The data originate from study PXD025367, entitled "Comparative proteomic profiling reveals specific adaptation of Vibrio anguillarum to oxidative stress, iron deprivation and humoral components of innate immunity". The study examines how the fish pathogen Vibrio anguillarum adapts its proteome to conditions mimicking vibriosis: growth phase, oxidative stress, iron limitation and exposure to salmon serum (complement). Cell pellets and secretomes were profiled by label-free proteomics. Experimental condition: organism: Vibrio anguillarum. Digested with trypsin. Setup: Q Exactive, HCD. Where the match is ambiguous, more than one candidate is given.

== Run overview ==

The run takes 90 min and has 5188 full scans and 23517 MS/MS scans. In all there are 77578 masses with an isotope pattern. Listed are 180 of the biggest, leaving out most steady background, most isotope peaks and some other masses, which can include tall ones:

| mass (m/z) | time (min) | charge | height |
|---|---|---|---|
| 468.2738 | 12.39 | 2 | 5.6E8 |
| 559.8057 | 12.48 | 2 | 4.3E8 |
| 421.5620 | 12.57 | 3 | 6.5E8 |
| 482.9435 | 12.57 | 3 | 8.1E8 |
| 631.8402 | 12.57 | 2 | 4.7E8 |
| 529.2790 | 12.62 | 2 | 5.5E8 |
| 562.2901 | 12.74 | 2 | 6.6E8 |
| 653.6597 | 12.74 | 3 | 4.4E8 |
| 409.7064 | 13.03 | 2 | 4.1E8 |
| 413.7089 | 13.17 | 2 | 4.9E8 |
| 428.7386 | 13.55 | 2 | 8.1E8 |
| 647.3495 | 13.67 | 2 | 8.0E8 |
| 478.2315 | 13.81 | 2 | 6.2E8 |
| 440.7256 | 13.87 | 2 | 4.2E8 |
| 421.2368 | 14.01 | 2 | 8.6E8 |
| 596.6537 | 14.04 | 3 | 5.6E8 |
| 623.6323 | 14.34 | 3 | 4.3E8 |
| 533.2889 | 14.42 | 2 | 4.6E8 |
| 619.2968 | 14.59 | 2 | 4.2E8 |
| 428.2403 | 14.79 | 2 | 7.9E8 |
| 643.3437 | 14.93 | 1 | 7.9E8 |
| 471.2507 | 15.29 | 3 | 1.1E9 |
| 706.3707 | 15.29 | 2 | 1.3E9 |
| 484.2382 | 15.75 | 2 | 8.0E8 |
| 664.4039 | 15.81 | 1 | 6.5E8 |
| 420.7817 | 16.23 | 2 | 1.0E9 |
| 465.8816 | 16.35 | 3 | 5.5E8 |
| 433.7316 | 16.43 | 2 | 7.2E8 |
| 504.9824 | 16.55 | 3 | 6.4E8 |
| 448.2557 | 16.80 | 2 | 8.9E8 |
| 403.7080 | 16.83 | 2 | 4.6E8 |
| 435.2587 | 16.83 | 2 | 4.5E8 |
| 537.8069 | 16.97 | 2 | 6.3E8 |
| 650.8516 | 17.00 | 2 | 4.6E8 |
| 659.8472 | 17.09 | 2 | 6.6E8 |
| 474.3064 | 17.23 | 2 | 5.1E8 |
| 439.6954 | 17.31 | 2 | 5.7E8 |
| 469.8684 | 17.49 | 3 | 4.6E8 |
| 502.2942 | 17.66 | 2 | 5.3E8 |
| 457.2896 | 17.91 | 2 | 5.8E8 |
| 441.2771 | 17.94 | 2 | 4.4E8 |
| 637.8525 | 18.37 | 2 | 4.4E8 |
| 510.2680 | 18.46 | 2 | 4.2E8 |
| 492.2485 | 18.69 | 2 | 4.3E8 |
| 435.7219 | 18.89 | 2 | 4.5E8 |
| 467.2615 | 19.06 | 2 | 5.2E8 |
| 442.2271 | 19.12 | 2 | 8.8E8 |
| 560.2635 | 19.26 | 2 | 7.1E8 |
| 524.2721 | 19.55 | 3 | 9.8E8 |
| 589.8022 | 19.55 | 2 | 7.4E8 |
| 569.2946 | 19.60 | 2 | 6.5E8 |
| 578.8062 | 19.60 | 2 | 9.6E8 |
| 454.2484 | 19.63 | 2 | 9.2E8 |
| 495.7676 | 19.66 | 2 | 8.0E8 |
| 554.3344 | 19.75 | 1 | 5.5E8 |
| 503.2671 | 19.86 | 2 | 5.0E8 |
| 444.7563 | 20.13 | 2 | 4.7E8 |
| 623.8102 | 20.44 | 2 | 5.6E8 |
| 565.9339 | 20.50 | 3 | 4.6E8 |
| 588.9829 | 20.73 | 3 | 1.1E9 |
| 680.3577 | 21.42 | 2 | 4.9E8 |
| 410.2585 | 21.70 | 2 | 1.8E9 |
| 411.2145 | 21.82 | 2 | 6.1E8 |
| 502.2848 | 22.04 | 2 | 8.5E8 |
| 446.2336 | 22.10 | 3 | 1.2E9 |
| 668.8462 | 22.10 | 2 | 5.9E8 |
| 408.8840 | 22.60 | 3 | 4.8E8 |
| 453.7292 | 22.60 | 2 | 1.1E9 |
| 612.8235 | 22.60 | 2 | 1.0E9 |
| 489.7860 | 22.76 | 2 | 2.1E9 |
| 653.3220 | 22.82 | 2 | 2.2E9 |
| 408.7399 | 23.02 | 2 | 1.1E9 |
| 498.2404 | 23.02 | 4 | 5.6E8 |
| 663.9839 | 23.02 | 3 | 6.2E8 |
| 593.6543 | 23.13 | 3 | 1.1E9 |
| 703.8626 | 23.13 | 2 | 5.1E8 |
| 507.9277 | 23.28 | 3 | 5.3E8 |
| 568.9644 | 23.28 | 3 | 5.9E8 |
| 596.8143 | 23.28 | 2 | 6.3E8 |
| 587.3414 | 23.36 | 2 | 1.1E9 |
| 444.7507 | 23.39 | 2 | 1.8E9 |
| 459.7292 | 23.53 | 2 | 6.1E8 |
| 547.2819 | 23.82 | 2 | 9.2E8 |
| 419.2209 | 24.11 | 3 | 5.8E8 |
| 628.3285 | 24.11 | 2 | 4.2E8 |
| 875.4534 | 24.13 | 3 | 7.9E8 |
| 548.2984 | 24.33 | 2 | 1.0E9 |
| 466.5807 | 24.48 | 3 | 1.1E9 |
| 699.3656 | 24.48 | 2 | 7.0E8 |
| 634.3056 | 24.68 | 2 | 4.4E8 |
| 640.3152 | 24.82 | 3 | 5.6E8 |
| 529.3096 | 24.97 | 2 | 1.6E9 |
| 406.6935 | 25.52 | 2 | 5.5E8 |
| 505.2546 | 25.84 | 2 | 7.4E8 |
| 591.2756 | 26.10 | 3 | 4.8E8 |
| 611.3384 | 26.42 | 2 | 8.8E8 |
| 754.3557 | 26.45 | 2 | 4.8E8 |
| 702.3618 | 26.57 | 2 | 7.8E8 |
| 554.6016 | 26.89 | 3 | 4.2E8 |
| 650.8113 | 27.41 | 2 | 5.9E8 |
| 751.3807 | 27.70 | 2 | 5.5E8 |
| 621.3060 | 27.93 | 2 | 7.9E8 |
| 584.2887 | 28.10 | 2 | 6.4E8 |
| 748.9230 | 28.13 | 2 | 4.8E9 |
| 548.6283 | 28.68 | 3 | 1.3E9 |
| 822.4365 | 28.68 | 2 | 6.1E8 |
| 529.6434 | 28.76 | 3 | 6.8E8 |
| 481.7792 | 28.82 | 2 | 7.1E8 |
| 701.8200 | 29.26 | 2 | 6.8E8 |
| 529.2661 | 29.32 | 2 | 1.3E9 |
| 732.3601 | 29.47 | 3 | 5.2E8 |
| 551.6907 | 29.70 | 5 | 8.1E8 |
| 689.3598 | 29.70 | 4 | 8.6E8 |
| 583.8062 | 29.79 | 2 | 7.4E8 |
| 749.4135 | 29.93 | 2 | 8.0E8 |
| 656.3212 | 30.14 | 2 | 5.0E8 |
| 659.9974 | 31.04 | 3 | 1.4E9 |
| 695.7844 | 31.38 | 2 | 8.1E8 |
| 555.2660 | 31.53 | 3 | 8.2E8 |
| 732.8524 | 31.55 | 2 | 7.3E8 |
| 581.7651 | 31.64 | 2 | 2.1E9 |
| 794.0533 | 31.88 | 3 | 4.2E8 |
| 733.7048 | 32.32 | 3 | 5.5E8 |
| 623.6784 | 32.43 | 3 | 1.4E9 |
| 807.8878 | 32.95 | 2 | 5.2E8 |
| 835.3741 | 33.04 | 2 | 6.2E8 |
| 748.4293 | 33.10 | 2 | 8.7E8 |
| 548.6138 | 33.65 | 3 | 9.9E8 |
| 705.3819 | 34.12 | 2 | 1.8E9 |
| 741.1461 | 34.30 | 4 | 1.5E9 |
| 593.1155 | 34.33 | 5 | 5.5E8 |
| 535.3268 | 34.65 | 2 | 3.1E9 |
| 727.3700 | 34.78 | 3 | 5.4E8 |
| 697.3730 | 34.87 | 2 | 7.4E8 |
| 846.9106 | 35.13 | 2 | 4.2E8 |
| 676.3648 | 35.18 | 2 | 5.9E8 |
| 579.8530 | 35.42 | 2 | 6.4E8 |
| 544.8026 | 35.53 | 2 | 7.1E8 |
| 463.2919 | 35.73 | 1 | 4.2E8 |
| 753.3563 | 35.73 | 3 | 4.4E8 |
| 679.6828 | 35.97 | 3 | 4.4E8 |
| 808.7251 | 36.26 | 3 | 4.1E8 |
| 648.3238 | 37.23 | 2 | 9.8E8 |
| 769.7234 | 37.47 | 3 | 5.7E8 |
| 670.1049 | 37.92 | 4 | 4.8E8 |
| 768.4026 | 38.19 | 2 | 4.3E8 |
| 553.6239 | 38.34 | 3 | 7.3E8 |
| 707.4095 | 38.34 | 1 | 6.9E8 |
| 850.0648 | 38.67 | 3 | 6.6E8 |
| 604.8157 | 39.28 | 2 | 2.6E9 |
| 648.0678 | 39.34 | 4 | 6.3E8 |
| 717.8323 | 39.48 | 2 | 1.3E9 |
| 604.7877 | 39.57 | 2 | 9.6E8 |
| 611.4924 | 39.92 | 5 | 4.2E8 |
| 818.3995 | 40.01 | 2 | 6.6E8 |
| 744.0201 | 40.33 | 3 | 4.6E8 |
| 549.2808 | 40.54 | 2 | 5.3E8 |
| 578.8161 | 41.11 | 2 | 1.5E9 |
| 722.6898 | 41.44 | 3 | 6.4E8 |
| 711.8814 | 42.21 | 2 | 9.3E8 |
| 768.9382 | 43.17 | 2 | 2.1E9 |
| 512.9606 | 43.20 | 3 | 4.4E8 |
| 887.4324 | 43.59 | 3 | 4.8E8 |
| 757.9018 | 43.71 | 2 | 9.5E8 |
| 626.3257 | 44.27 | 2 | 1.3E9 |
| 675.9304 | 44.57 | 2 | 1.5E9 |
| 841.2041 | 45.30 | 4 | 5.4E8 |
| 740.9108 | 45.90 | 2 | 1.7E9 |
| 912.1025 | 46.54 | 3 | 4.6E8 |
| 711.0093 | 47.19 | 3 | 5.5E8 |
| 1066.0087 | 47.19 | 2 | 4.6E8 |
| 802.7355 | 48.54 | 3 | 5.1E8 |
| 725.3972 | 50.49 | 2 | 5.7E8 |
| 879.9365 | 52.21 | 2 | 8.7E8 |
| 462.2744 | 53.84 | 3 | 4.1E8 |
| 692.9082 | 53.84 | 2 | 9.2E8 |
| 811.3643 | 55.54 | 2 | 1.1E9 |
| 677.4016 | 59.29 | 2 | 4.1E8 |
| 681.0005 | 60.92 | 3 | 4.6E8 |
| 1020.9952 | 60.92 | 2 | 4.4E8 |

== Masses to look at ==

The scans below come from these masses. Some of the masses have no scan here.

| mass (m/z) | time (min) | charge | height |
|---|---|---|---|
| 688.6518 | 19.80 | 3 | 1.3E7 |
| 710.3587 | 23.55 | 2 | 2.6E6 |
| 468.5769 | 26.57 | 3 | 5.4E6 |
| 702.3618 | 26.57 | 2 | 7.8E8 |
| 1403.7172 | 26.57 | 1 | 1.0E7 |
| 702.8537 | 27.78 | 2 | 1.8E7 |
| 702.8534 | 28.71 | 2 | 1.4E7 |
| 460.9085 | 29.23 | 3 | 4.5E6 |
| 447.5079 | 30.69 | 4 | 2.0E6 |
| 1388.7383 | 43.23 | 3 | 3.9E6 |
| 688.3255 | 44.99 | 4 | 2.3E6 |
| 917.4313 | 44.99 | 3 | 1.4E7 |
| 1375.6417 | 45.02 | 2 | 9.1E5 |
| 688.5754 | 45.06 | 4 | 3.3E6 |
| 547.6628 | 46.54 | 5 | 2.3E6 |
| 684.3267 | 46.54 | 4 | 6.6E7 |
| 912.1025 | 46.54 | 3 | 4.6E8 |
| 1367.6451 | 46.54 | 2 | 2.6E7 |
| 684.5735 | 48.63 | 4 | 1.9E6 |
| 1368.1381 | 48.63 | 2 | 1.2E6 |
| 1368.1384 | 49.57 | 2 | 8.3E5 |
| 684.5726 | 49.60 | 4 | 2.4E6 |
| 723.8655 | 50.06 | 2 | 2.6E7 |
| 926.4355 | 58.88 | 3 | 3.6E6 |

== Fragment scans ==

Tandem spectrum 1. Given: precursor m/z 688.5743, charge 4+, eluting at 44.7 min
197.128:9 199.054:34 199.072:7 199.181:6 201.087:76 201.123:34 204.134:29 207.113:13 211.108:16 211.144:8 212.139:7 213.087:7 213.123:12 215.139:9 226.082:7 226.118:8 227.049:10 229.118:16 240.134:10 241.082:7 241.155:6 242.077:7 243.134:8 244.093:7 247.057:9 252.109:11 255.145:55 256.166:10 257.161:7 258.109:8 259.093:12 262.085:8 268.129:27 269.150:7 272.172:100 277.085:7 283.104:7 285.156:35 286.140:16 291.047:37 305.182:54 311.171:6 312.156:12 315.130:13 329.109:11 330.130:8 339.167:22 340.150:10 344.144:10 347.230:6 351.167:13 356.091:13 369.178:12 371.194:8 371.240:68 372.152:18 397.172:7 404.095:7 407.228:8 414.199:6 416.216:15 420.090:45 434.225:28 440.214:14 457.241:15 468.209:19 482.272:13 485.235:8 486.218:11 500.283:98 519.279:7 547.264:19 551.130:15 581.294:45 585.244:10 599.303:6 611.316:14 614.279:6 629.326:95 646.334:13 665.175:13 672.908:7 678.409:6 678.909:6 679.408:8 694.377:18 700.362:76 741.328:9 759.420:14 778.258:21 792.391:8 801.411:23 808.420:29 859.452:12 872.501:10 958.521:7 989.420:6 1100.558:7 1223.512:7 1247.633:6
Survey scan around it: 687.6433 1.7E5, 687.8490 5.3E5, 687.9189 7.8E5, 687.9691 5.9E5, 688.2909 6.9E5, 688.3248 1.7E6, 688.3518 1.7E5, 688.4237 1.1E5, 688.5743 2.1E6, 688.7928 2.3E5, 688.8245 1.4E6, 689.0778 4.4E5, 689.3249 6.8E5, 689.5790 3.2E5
Peaks accounted for: 272.17 -> y2, 371.24 -> y3, 500.28 -> y4, 629.33 -> y5, 700.36 -> y6, 801.41 -> y7, 1100.56 -> y10, 1247.63 -> y11, 201.09 -> b2, 315.13 -> b3, 372.15 -> b4, 485.24 -> b5, 614.28 -> b6, 255.15 -> y2-17, 482.27 -> y4-18, 611.32 -> y5-18, 468.21 -> b5-17, 457.24 -> a5, 285.16 -> int. NGL, 330.13 -> int. AEE, 414.20 -> int. ENGL
Leading candidate: AENGLESFTM(+15.99)GVNHFADLTAEEVPR at M+1
Est. probability: 90%
Alternative assignments: AENGLESFTM(+15.99)GVN(+0.98)HFADLTAEEVPR (10%)

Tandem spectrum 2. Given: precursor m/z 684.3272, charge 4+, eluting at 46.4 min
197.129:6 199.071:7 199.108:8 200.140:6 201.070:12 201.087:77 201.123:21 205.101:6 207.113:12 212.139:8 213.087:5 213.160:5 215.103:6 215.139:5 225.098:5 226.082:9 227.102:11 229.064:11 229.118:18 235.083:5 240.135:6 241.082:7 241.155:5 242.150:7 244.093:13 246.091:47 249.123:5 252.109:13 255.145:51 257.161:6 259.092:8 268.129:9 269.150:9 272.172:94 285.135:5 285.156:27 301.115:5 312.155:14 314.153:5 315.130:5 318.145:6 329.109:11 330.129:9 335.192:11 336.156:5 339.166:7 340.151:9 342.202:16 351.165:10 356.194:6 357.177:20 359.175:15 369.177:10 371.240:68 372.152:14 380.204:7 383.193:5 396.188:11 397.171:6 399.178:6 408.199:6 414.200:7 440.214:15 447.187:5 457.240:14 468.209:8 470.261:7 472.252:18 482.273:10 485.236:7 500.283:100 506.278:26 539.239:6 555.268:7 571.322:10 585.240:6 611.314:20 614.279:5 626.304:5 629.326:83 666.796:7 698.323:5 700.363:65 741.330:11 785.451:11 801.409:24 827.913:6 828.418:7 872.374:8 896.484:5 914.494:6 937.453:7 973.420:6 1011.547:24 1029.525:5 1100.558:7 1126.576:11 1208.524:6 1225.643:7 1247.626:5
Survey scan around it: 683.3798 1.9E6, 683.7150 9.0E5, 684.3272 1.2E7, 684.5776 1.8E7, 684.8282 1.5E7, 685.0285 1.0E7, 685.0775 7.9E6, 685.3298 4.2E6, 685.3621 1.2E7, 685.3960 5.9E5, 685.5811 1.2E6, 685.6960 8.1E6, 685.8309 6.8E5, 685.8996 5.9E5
Peaks accounted for: 272.17 -> y2, 371.24 -> y3, 500.28 -> y4, 629.33 -> y5, 700.36 -> y6, 801.41 -> y7, 914.49 -> y8, 1029.53 -> y9, 1100.56 -> y10, 1247.63 -> y11, 827.91 -> y15^2, 201.09 -> b2, 315.13 -> b3, 372.15 -> b4, 485.24 -> b5, 614.28 -> b6, 255.15 -> y2-17, 482.27 -> y4-18, 611.31 -> y5-18, 896.48 -> y8-18, 468.21 -> b5-17, 457.24 -> a5, 197.13 -> int. VP, 201.12 -> int. DL-28, 215.14 -> int. LT, 226.08 -> int. EN-18, 229.12 -> int. DL, 241.08 -> int. EE-18, 244.09 -> int. EN, 249.12 -> int. FT, 252.11 -> int. NH, 259.09 -> int. EE, 285.14 -> int. HF, 285.16 -> int. NGL, 301.12 -> int. ENG, 318.15 -> int. SFT-18, 330.13 -> int. AEE, 336.16 -> int. SFT, 399.18 -> int. NHF, 408.20 -> int. GVNH, 414.20 -> int. ENGL, 828.42 -> y15^2+i
Leading candidate: AENGLESFTMGVNHFADLTAEEVPR
Est. probability: 99%
Likely co-fragmented peptide: MNLQDLLVDPETIVHSTK, 3+, precursor 685.03. Ions: 246.09 -> b2, 335.19 -> y3, 359.18 -> b3, 472.25 -> y4, 571.32 -> y5, 785.45 -> y7, 1011.55 -> y9, 1126.58 -> y10, 1225.64 -> y11

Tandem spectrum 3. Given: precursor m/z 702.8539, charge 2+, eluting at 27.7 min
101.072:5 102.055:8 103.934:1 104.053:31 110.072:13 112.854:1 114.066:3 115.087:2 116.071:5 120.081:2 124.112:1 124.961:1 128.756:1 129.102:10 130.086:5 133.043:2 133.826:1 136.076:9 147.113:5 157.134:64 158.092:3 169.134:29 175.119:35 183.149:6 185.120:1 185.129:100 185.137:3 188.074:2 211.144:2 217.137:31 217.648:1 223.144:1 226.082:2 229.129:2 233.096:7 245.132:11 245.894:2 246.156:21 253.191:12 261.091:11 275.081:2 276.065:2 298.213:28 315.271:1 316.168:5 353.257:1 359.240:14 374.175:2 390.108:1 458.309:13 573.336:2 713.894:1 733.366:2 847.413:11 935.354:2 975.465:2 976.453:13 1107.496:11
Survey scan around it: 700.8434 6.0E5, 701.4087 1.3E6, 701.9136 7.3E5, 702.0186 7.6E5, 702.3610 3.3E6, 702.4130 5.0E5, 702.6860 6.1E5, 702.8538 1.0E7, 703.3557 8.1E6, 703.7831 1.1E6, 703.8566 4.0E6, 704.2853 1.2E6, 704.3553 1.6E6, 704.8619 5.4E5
Peaks accounted for: 175.12 -> y1, 246.16 -> y2, 359.24 -> y3, 458.31 -> y4, 573.34 -> y5, 733.37 -> y6, 847.41 -> y7, 976.45 -> y8, 1107.50 -> y9, 185.13 -> b2, 298.21 -> b3, 158.09 -> y1-17, 229.13 -> y2-17, 157.13 -> a2, 217.14 -> int. IM-28, 233.10 -> int. ME-28, 245.13 -> int. IM, 261.09 -> int. ME, 275.08 -> int. NC(+57.02), 276.07 -> int. C(+57.02)N(+0.98), 316.17 -> int. AIM, 374.18 -> int. IME, 390.11 -> int. NC(+57.02)N(+0.98), 102.06 -> E immonium, 104.05 -> M immonium, 133.04 -> C(cam) immonium
Leading candidate: LAIMENC(+57.02)N(+0.98)VLAR
Est. probability: 99%

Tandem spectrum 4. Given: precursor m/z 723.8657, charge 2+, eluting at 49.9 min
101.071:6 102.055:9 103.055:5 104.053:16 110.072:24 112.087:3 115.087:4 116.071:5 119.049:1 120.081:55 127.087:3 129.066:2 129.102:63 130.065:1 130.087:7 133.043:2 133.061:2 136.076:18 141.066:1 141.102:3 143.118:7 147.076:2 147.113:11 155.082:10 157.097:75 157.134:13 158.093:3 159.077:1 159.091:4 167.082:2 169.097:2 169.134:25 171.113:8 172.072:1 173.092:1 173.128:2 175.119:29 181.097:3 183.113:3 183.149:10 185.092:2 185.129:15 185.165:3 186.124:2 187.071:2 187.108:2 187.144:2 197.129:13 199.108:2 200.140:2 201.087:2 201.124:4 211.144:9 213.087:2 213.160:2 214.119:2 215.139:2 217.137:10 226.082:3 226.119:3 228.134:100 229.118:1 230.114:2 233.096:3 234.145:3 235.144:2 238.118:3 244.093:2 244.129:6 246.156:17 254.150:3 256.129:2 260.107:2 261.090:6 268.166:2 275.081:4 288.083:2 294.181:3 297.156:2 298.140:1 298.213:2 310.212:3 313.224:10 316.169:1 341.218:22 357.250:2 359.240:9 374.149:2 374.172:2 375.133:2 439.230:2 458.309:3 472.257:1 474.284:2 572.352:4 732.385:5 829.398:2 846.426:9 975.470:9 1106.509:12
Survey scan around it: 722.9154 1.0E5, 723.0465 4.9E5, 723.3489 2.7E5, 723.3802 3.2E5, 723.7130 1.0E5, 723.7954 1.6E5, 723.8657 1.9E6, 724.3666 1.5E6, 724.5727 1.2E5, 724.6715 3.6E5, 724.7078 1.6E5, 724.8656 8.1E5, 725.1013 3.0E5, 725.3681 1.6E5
Against scan 3, the neutral mass is about 42.02 Da heavier. Shared peaks include scan 3's y1, y2, y3 and y4.
Peaks accounted for: 175.12 -> y1, 246.16 -> y2, 359.24 -> y3, 458.31 -> y4, 572.35 -> y5, 732.39 -> y6, 846.43 -> y7, 975.47 -> y8, 1106.51 -> y9, 157.10 -> b1, 228.13 -> b2, 341.22 -> b3, 472.26 -> b4, 158.09 -> y1-17, 829.40 -> y7-17, 129.10 -> a1, 200.14 -> a2, 313.22 -> a3, 157.13 -> int. AI-28, 185.13 -> int. AI, 185.17 -> int. VL-28, 186.12 -> int. NV-28, 213.16 -> int. VL, 214.12 -> int. NV, 226.08 -> int. EN-18, 233.10 -> int. ME-28, 244.09 -> int. EN, 261.09 -> int. ME, 275.08 -> int. NC(+57.02), 316.17 -> int. AIM, 374.15 -> int. C(+57.02)NV, 374.17 -> int. IME, 375.13 -> int. MEN, 102.06 -> E immonium, 104.05 -> M immonium, 112.09 -> R-17 immonium, 133.04 -> C(cam) immonium
Leading candidate: (+43.01)-LAIMENC(+57.02)NVLAR
Est. probability: 90%

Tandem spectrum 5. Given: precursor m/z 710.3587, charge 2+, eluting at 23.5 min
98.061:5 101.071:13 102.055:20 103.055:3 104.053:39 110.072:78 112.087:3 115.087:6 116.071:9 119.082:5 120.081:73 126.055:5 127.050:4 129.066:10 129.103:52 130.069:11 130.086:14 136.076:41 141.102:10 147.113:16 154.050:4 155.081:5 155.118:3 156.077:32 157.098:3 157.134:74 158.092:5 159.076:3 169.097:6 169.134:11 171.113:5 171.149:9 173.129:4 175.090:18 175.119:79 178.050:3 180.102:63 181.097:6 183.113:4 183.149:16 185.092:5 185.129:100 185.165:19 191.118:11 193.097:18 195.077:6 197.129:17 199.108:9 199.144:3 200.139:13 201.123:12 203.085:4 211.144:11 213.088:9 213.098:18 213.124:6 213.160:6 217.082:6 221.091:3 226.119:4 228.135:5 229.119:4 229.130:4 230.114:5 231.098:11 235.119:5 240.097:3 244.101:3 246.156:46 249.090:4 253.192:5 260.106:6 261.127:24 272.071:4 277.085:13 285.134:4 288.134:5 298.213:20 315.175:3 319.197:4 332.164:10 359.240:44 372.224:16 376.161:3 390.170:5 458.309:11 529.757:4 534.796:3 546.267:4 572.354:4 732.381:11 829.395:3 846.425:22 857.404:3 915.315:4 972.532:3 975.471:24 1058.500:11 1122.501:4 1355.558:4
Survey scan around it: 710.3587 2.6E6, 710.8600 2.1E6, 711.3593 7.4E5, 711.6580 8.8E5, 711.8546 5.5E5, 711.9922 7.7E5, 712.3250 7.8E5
Relative to scan 3, this peptide measures about 15.01 Da heavier. Shared peaks include scan 3's b2, b3, y1, y2, y3 and y4. Moved by the same mass: that scan's y9 to 1122.50.
Peaks accounted for: 175.12 -> y1, 246.16 -> y2, 359.24 -> y3, 458.31 -> y4, 572.35 -> y5, 732.38 -> y6, 846.43 -> y7, 975.47 -> y8, 1122.50 -> y9, 185.13 -> b2, 298.21 -> b3, 158.09 -> y1-17, 229.13 -> y2-17, 829.40 -> y7-17, 1058.50 -> y9-64, 157.13 -> a2, 332.16 -> int. AIM(+15.99), 390.17 -> int. IM(+15.99)E, 102.06 -> E immonium, 104.05 -> M immonium, 112.09 -> R-17 immonium
Leading candidate: LAIM(+15.99)ENC(+57.02)NVLAR
Est. probability: 99%

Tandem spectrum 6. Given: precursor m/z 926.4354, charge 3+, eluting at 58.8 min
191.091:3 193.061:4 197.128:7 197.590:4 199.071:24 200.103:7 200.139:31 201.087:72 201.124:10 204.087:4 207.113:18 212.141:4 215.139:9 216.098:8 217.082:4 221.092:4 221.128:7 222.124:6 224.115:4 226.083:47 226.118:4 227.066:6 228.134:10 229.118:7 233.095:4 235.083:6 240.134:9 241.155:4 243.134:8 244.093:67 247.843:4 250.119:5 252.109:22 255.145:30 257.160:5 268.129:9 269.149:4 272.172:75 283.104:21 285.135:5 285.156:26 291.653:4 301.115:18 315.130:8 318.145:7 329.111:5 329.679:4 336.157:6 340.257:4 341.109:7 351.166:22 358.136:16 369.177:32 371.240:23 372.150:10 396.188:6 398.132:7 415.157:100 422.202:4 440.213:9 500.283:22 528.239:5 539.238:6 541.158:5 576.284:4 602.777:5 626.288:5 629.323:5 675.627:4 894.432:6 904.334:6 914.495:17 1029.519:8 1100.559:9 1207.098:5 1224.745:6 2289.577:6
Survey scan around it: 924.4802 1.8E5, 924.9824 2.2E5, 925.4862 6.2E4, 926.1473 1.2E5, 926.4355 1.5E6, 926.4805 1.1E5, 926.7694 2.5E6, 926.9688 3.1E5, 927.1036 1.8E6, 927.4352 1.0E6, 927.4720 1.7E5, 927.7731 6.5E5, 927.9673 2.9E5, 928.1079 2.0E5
Peaks accounted for: 272.17 -> y2, 371.24 -> y3, 500.28 -> y4, 629.32 -> y5, 914.50 -> y8, 1029.52 -> y9, 1100.56 -> y10, 244.09 -> b2, 358.14 -> b3, 415.16 -> b4, 528.24 -> b5, 255.15 -> y2-17, 226.08 -> b2-18, 341.11 -> b3-17, 398.13 -> b4-17, 216.10 -> a2, 197.13 -> int. VP, 199.07 -> int. ES-18, 201.09 -> int. AE, 201.12 -> int. DL-28, 215.14 -> int. LT, 217.08 -> int. ES, 224.12 -> int. NH-28, 229.12 -> int. DL, 233.10 -> int. TM, 243.13 -> int. LE, 252.11 -> int. NH, 283.10 -> int. ENG-18, 285.14 -> int. HF, 285.16 -> int. NGL, 301.12 -> int. ENG, 318.15 -> int. SFT-18, 336.16 -> int. SFT
Leading candidate: (+43.01)-AENGLESFTMGVNHFADLTAEEVPR
Est. probability: 40%

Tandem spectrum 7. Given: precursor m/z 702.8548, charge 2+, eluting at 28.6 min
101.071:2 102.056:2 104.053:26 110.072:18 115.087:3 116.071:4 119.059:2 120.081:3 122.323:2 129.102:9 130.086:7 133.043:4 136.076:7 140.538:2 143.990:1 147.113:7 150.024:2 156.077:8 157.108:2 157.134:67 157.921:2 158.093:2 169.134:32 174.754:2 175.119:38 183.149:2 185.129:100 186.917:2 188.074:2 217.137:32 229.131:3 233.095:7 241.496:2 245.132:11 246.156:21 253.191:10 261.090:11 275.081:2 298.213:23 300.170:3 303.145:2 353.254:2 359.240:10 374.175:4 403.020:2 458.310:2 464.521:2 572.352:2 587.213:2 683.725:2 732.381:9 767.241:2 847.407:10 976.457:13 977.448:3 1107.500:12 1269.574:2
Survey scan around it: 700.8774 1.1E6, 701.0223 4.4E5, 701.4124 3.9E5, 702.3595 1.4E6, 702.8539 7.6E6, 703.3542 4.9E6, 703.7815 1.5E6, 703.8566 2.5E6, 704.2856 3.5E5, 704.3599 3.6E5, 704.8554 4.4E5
Same precursor as scan 3. A modification may sit on another residue here, which would move the fragments between the two sites. Recurring here: that scan's b3, y1, y2, y3, y4, y7, y8 and y9.
Peaks accounted for: 175.12 -> y1, 246.16 -> y2, 359.24 -> y3, 458.31 -> y4, 572.35 -> y5, 732.38 -> y6, 847.41 -> y7, 976.46 -> y8, 1107.50 -> y9, 185.13 -> b2, 298.21 -> b3, 157.11 -> y1-18, 158.09 -> y1-17, 229.13 -> y2-17, 157.13 -> a2, 217.14 -> int. IM-28, 233.10 -> int. ME-28, 245.13 -> int. IM, 261.09 -> int. ME, 275.08 -> int. C(+57.02)N, 374.18 -> int. IME, 102.06 -> E immonium, 104.05 -> M immonium, 133.04 -> C(cam) immonium
Leading candidate: LAIMEN(+0.98)C(+57.02)NVLAR
Est. probability: 99%

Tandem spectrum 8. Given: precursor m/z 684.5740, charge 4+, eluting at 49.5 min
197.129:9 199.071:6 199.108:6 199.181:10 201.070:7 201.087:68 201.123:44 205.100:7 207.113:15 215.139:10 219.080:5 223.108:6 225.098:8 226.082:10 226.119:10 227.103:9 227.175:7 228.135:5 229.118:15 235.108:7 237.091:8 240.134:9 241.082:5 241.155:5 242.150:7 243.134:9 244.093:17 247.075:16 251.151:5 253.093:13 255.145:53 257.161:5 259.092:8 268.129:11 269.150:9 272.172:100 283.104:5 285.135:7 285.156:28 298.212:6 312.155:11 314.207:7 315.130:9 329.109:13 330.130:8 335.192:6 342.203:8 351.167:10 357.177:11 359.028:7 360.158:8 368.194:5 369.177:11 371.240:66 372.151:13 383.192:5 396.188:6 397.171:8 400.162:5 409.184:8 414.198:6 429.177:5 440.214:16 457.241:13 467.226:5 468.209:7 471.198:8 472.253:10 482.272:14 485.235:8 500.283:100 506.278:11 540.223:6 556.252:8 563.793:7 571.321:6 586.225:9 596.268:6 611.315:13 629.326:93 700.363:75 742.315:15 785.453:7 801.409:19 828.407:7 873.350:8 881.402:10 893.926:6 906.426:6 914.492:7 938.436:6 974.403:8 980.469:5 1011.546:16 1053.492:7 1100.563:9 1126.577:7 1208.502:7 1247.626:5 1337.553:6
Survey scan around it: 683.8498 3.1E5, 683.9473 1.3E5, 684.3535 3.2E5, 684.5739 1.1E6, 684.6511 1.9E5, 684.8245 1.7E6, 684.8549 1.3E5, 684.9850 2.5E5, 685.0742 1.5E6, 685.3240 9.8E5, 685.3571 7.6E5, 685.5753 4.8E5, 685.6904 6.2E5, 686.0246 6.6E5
Against scan 2, the neutral mass is about 0.99 Da heavier. The peaks in common include scan 2's y3, y4, y5, y6, y7, y8, y10 and y11. Shifted by that mass, divided by the ion's charge: scan 2's y15^2 to 828.41.
Peaks accounted for: 272.17 -> y2, 371.24 -> y3, 500.28 -> y4, 629.33 -> y5, 700.36 -> y6, 801.41 -> y7, 914.49 -> y8, 1100.56 -> y10, 1247.63 -> y11, 828.41 -> y15^2, 893.93 -> y16^2, 201.09 -> b2, 315.13 -> b3, 372.15 -> b4, 485.24 -> b5, 255.15 -> y2-17, 482.27 -> y4-18, 611.32 -> y5-18, 467.23 -> b5-18, 468.21 -> b5-17, 596.27 -> b6-18, 457.24 -> a5, 197.13 -> int. VP, 201.12 -> int. DL-28, 207.11 -> int. SF-28, 215.14 -> int. LT, 225.10 -> int. N(+0.98)H-28, 226.08 -> int. EN-18, 229.12 -> int. DL, 235.11 -> int. SF, 241.08 -> int. EE-18, 243.13 -> int. LE, 244.09 -> int. EN, 253.09 -> int. N(+0.98)H, 259.09 -> int. EE, 285.14 -> int. HF, 285.16 -> int. NGL, 330.13 -> int. AEE, 400.16 -> int. N(+0.98)HF, 409.18 -> int. GVN(+0.98)H, 414.20 -> int. ENGL, 471.20 -> int. N(+0.98)HFA
Leading candidate: AENGLESFTMGVN(+0.98)HFADLTAEEVPR
Est. probability: 90%

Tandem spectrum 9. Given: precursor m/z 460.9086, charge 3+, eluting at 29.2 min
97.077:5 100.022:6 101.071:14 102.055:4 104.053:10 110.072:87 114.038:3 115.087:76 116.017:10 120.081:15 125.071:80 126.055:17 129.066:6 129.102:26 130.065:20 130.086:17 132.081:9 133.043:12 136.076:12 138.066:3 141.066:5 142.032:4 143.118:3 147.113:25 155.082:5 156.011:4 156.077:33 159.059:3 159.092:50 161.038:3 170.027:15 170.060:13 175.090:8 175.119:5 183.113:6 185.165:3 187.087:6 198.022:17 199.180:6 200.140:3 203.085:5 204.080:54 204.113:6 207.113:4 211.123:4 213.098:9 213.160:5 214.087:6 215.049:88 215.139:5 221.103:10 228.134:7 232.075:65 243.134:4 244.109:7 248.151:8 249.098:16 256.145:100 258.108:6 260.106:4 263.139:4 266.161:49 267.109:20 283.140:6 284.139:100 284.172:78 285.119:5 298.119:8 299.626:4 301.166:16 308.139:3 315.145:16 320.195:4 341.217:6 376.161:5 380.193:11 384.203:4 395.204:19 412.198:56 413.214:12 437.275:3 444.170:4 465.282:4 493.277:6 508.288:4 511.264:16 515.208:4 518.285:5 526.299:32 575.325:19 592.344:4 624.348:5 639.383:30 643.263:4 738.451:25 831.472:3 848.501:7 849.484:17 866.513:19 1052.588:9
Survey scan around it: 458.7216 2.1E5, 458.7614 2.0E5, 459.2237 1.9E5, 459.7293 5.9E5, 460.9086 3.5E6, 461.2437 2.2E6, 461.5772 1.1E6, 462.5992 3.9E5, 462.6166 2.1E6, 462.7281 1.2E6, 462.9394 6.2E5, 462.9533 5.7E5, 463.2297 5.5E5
Peaks accounted for: 147.11 -> y1, 284.17 -> y2, 413.21 -> y3, 207.11 -> y3^2, 526.30 -> y4, 639.38 -> y5, 320.20 -> y5^2, 738.45 -> y6, 866.51 -> y7, 1052.59 -> y8, 575.33 -> y9^2, 129.07 -> b2, 232.08 -> b3, 515.21 -> b5, 643.26 -> b6, 129.10 -> y1-18, 130.09 -> y1-17, 266.16 -> y2-18, 395.20 -> y3-18, 508.29 -> y4-18, 848.50 -> y7-18, 849.48 -> y7-17, 518.29 -> y8-17^2, 101.07 -> a2, 204.08 -> a3, 341.22 -> int. QVL, 380.19 -> int. LEH, 412.20 -> int. PWQ, 493.28 -> int. LLEH, 511.26 -> int. PWQV, 624.35 -> int. PWQVL, 102.06 -> E immonium, 110.07 -> H immonium, 159.09 -> W immonium
Leading candidate: GACPWQVLLEHK
Est. probability: 99%

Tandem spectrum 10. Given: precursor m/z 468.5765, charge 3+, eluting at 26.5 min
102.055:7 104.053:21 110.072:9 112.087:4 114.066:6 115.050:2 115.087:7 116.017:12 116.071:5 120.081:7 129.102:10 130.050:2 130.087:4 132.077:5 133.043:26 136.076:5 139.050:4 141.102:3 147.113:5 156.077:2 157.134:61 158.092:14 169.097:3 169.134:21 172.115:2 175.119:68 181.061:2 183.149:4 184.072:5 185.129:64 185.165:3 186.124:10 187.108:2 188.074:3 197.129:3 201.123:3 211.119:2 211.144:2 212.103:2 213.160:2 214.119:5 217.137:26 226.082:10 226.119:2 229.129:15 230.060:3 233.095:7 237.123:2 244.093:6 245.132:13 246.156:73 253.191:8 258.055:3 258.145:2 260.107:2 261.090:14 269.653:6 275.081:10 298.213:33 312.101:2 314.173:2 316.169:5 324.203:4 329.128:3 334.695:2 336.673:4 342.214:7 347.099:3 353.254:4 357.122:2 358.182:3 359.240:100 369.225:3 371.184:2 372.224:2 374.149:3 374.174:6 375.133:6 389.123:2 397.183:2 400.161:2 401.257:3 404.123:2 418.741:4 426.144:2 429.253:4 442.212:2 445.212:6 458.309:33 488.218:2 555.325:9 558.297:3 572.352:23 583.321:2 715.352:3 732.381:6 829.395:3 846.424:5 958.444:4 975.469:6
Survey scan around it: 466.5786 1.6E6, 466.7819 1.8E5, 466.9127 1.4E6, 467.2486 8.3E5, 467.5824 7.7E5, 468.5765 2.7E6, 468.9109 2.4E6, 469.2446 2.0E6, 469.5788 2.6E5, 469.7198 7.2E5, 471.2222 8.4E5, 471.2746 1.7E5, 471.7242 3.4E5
Compared with scan 3, this peptide measures about 0.99 Da lighter. Recurring here: that scan's b2, b3, y1, y2, y3 and y4. Shifted by that mass: scan 3's y5 to 572.35, y6 to 732.38, y7 to 846.42, y8 to 975.47.
Peaks accounted for: 175.12 -> y1, 246.16 -> y2, 359.24 -> y3, 458.31 -> y4, 572.35 -> y5, 732.38 -> y6, 846.42 -> y7, 975.47 -> y8, 185.13 -> b2, 298.21 -> b3, 429.25 -> b4, 558.30 -> b5, 158.09 -> y1-17, 229.13 -> y2-17, 342.21 -> y3-17, 555.33 -> y5-17, 715.35 -> y6-17, 358.18 -> y6-17^2, 829.40 -> y7-17, 958.44 -> y8-17, 157.13 -> a2, 401.26 -> a4, 185.17 -> int. VL-28, 186.12 -> int. NV-28, 213.16 -> int. VL, 214.12 -> int. NV, 217.14 -> int. IM-28, 226.08 -> int. EN-18, 233.10 -> int. ME-28, 244.09 -> int. EN, 245.13 -> int. IM, 261.09 -> int. ME, 275.08 -> int. NC(+57.02), 316.17 -> int. AIM, 357.12 -> int. MEN-18, 374.15 -> int. C(+57.02)NV, 374.17 -> int. IME, 375.13 -> int. MEN, 389.12 -> int. NC(+57.02)N, 404.12 -> int. ENC(+57.02), 445.21 -> int. AIME, 488.22 -> int. IMEN, 102.06 -> E immonium, 104.05 -> M immonium, 112.09 -> R-17 immonium, 133.04 -> C(cam) immonium
Leading candidate: LAIMENC(+57.02)NVLAR
Est. probability: 99%

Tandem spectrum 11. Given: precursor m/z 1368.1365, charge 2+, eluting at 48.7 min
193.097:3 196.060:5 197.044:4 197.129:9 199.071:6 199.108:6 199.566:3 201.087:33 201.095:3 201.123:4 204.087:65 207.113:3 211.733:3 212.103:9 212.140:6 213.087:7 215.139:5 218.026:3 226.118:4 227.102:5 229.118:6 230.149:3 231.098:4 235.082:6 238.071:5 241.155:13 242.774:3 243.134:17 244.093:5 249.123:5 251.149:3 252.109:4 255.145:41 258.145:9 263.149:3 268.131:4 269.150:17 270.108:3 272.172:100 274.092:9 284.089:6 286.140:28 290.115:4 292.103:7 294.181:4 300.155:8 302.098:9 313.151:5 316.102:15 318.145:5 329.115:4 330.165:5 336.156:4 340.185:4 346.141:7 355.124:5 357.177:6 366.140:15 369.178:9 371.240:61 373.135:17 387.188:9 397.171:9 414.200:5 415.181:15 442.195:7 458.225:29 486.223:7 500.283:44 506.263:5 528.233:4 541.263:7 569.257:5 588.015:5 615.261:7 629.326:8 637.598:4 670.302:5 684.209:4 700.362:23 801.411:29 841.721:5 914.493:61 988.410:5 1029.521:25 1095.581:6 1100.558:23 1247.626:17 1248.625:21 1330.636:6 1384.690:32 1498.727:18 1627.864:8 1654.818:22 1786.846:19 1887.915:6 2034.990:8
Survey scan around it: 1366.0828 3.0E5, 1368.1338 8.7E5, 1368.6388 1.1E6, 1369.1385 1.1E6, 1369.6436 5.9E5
The same neutral mass as scan 8, at another charge. A modification may sit on another residue here, which would move the fragments between the two sites. Recurring here: that scan's y3, y4, y5, y6, y7, y8, y10 and y11.
Peaks accounted for: 272.17 -> y2, 371.24 -> y3, 500.28 -> y4, 629.33 -> y5, 700.36 -> y6, 801.41 -> y7, 914.49 -> y8, 1029.52 -> y9, 1100.56 -> y10, 1247.63 -> y11, 1384.69 -> y12, 1498.73 -> y13, 1654.82 -> y15, 201.09 -> b2, 373.14 -> b4, 486.22 -> b5, 615.26 -> b6, 255.15 -> y2-17, 355.12 -> b4-18, 458.23 -> a5, 197.13 -> int. VP, 201.12 -> int. DL-28, 215.14 -> int. LT, 229.12 -> int. DL, 243.13 -> int. LE, 249.12 -> int. FT, 252.11 -> int. NH, 284.09 -> int. EN(+0.98)G-18, 286.14 -> int. N(+0.98)GL, 290.12 -> int. TMG, 300.16 -> int. GLE, 302.10 -> int. EN(+0.98)G, 318.15 -> int. SFT-18, 330.17 -> int. LES, 336.16 -> int. SFT, 387.19 -> int. GLES, 415.18 -> int. EN(+0.98)GL, 1248.63 -> y11+i
Leading candidate: AEN(+0.98)GLESFTMGVNHFADLTAEEVPR
Est. probability: 95%

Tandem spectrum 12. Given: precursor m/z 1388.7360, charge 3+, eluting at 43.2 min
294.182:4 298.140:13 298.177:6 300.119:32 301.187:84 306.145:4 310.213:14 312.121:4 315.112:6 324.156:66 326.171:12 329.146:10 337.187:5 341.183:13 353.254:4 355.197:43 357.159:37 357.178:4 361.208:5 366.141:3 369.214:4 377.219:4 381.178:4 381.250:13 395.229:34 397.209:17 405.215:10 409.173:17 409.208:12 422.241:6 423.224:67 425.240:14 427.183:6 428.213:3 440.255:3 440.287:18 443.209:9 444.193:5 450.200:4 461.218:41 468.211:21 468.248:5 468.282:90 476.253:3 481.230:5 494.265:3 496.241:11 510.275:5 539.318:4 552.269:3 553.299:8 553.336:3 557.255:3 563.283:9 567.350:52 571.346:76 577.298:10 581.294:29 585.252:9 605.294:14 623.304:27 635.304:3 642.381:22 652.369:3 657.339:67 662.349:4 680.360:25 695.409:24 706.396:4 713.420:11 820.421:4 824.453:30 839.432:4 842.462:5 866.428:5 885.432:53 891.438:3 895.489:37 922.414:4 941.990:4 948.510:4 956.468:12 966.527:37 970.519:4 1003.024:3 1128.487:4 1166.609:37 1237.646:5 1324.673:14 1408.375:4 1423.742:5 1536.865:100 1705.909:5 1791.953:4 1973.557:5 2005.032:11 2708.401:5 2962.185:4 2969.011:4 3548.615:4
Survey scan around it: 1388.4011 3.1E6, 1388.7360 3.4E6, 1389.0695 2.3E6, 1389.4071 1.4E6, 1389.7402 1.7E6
Peaks accounted for: none made
Leading candidate: no reliable match

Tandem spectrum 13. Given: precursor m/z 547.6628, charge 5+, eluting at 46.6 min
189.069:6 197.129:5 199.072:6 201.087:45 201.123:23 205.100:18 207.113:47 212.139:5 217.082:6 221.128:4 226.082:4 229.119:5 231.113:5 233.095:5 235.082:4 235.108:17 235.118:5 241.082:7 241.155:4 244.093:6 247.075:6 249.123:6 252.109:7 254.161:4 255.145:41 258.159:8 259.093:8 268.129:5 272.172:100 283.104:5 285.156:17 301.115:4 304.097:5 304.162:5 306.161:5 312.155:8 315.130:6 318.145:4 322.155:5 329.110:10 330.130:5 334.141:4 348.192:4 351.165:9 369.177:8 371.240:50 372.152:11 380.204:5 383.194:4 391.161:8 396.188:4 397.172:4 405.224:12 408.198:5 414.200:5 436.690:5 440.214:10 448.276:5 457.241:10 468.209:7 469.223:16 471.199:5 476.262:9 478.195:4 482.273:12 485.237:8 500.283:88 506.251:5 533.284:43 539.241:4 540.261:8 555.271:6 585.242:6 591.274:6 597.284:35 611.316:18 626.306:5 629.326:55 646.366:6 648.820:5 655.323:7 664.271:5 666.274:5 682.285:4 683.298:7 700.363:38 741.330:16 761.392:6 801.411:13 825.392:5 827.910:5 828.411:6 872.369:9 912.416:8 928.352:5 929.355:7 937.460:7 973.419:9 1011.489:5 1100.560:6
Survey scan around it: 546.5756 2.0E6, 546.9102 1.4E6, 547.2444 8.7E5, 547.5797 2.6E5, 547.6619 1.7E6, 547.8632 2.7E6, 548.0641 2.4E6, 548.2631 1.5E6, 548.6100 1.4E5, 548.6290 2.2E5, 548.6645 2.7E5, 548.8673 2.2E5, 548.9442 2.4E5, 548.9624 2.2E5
The same neutral mass as scan 2, at another charge and at about the same time. Shared peaks include that scan's y2, y3, y4, y5, y6, y7, y10 and y15^2.
Peaks accounted for: 272.17 -> y2, 371.24 -> y3, 500.28 -> y4, 629.33 -> y5, 700.36 -> y6, 801.41 -> y7, 1100.56 -> y10, 827.91 -> y15^2, 201.09 -> b2, 315.13 -> b3, 372.15 -> b4, 485.24 -> b5, 254.16 -> y2-18, 255.15 -> y2-17, 482.27 -> y4-18, 611.32 -> y5-18, 306.16 -> y5-18^2, 468.21 -> b5-17, 683.30 -> b7-18, 457.24 -> a5, 189.07 -> int. MG, 197.13 -> int. VP, 199.07 -> int. ES-18, 201.12 -> int. DL-28, 205.10 -> int. TM-28, 207.11 -> int. SF-28, 217.08 -> int. ES, 221.13 -> int. FT-28, 226.08 -> int. EN-18, 229.12 -> int. DL, 231.11 -> int. FT-18, 233.10 -> int. TM, 235.11 -> int. SF, 241.08 -> int. EE-18, 244.09 -> int. EN, 249.12 -> int. FT, 252.11 -> int. NH, 259.09 -> int. EE, 283.10 -> int. ENG-18, 285.16 -> int. NGL, 301.12 -> int. ENG, 330.13 -> int. AEE, 334.14 -> int. FAD, 408.20 -> int. GVNH, 414.20 -> int. ENGL, 471.20 -> int. HFAD, 828.41 -> y15^2+i
Leading candidate: AENGLESFTMGVNHFADLTAEEVPR
Est. probability: 99%
Likely co-fragmented peptide: FGADSFGMDLGAFM(+15.99)R, 3+, precursor 546.58. Ions: 322.16 -> y2, 391.16 -> b4, 469.22 -> y3, 478.20 -> b5, 540.26 -> y4, 597.28 -> y5, 682.29 -> b7, 825.39 -> y7, 928.35 -> b9

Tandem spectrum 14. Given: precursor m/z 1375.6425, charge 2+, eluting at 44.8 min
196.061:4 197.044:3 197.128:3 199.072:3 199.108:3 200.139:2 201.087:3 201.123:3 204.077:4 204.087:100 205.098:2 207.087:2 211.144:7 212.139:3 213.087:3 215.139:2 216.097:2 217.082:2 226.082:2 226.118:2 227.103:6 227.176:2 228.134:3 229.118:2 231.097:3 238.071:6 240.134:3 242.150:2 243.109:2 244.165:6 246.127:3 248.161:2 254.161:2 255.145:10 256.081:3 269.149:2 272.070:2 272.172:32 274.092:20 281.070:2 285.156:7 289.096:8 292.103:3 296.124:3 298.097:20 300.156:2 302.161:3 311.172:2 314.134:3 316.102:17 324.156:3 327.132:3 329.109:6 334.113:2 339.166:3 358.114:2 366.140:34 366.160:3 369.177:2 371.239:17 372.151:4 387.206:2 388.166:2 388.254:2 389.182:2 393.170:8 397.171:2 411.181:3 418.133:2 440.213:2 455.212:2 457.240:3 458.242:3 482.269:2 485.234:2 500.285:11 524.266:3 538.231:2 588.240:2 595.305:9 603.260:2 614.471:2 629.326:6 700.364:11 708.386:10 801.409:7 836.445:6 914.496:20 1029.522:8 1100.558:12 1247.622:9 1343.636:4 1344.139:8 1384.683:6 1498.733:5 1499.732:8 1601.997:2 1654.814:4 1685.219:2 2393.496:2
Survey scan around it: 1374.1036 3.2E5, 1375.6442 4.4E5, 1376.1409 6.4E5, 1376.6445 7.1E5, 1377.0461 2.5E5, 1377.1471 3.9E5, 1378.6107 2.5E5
Relative to scan 2, the neutral mass is about 15.99 Da heavier. Recurring here: that scan's y4, y5, y6, y7, y8, y9, y10 and y11.
Peaks accounted for: 272.17 -> y2, 371.24 -> y3, 500.29 -> y4, 629.33 -> y5, 700.36 -> y6, 801.41 -> y7, 914.50 -> y8, 1029.52 -> y9, 1100.56 -> y10, 1247.62 -> y11, 1384.68 -> y12, 1498.73 -> y13, 1654.81 -> y15, 201.09 -> b2, 372.15 -> b4, 485.23 -> b5, 254.16 -> y2-18, 255.15 -> y2-17, 482.27 -> y4-18, 457.24 -> a5, 1343.64 -> prec-64^2, 285.16 -> int. NGL, 300.16 -> int. GLE, 455.21 -> int. EEVP, 1344.14 -> prec-64^2+i, 1499.73 -> y13+i
Leading candidate: AENGLESFTM(+15.99)GVNHFADLTAEEVPR
Est. probability: 99%

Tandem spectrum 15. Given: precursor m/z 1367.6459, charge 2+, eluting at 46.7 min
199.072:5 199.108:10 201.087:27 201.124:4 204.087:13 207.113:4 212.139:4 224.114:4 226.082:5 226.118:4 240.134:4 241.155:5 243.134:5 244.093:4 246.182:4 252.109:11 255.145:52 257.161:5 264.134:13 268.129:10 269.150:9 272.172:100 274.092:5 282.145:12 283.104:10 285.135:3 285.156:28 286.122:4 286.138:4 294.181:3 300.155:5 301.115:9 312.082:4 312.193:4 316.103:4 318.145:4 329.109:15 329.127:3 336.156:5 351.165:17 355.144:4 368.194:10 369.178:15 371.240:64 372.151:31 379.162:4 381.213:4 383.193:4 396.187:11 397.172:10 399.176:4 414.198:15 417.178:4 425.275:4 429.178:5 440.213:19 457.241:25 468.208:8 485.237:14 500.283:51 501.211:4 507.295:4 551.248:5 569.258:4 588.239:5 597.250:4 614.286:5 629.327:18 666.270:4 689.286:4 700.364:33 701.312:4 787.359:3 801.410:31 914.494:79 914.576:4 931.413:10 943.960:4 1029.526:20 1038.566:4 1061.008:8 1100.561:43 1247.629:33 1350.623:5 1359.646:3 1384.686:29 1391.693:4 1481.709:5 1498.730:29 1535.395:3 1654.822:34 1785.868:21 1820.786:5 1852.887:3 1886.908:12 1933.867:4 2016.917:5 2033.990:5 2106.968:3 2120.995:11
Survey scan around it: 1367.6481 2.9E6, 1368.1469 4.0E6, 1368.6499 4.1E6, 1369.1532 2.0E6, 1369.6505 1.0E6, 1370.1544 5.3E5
Same neutral mass as scan 13, at another charge and at about the same time. Shared peaks include that scan's b5, y2, y3, y4, y5, y6, y7 and y10.
Peaks accounted for: 272.17 -> y2, 371.24 -> y3, 500.28 -> y4, 629.33 -> y5, 700.36 -> y6, 801.41 -> y7, 914.49 -> y8, 1029.53 -> y9, 1100.56 -> y10, 1247.63 -> y11, 1384.69 -> y12, 1498.73 -> y13, 1654.82 -> y15, 1785.87 -> y16, 1886.91 -> y17, 943.96 -> y17^2, 2033.99 -> y18, 2121.00 -> y19, 1061.01 -> y19^2, 201.09 -> b2, 372.15 -> b4, 485.24 -> b5, 701.31 -> b7, 1820.79 -> b17, 1933.87 -> b18, 255.15 -> y2-17, 1481.71 -> y13-17, 468.21 -> b5-17, 597.25 -> b6-17, 931.41 -> b9-18, 2016.92 -> b19-18, 457.24 -> a5, 224.11 -> int. NH-28, 226.08 -> int. EN-18, 243.13 -> int. LE, 244.09 -> int. EN, 252.11 -> int. NH, 282.15 -> int. GLE-18, 283.10 -> int. ENG-18, 285.14 -> int. HF, 285.16 -> int. NGL, 300.16 -> int. GLE, 301.12 -> int. ENG, 318.15 -> int. SFT-18, 336.16 -> int. SFT, 399.18 -> int. NHF, 414.20 -> int. ENGL
Leading candidate: AENGLESFTMGVNHFADLTAEEVPR
Est. probability: 99%

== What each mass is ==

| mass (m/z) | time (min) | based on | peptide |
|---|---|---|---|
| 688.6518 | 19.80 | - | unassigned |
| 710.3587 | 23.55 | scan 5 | LAIM(+15.99)ENC(+57.02)NVLAR |
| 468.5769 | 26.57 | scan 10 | LAIMENC(+57.02)NVLAR |
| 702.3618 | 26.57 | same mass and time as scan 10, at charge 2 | LAIMENC(+57.02)NVLAR |
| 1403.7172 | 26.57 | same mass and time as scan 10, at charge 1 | LAIMENC(+57.02)NVLAR |
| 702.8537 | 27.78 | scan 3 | LAIMENC(+57.02)N(+0.98)VLAR |
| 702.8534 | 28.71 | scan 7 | LAIMEN(+0.98)C(+57.02)NVLAR |
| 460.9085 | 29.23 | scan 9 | GACPWQVLLEHK |
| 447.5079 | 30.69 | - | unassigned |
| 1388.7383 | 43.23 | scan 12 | unassigned |
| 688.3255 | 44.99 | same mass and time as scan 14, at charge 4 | AENGLESFTM(+15.99)GVNHFADLTAEEVPR |
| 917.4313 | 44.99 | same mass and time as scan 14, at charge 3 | AENGLESFTM(+15.99)GVNHFADLTAEEVPR |
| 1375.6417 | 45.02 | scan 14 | AENGLESFTM(+15.99)GVNHFADLTAEEVPR |
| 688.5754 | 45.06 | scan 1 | AENGLESFTM(+15.99)GVNHFADLTAEEVPR at M+1 |
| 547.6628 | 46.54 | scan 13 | AENGLESFTMGVNHFADLTAEEVPR |
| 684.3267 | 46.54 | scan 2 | AENGLESFTMGVNHFADLTAEEVPR |
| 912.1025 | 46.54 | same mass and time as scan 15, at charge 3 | AENGLESFTMGVNHFADLTAEEVPR |
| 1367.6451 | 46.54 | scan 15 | AENGLESFTMGVNHFADLTAEEVPR |
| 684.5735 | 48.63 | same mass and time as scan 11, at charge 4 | AEN(+0.98)GLESFTMGVNHFADLTAEEVPR |
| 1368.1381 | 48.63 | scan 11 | AEN(+0.98)GLESFTMGVNHFADLTAEEVPR |
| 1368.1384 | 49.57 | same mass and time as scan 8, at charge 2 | AENGLESFTMGVN(+0.98)HFADLTAEEVPR |
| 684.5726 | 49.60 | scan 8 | AENGLESFTMGVN(+0.98)HFADLTAEEVPR |
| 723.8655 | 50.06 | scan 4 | (+43.01)-LAIMENC(+57.02)NVLAR |
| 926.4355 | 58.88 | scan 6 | (+43.01)-AENGLESFTMGVNHFADLTAEEVPR (only a guess) |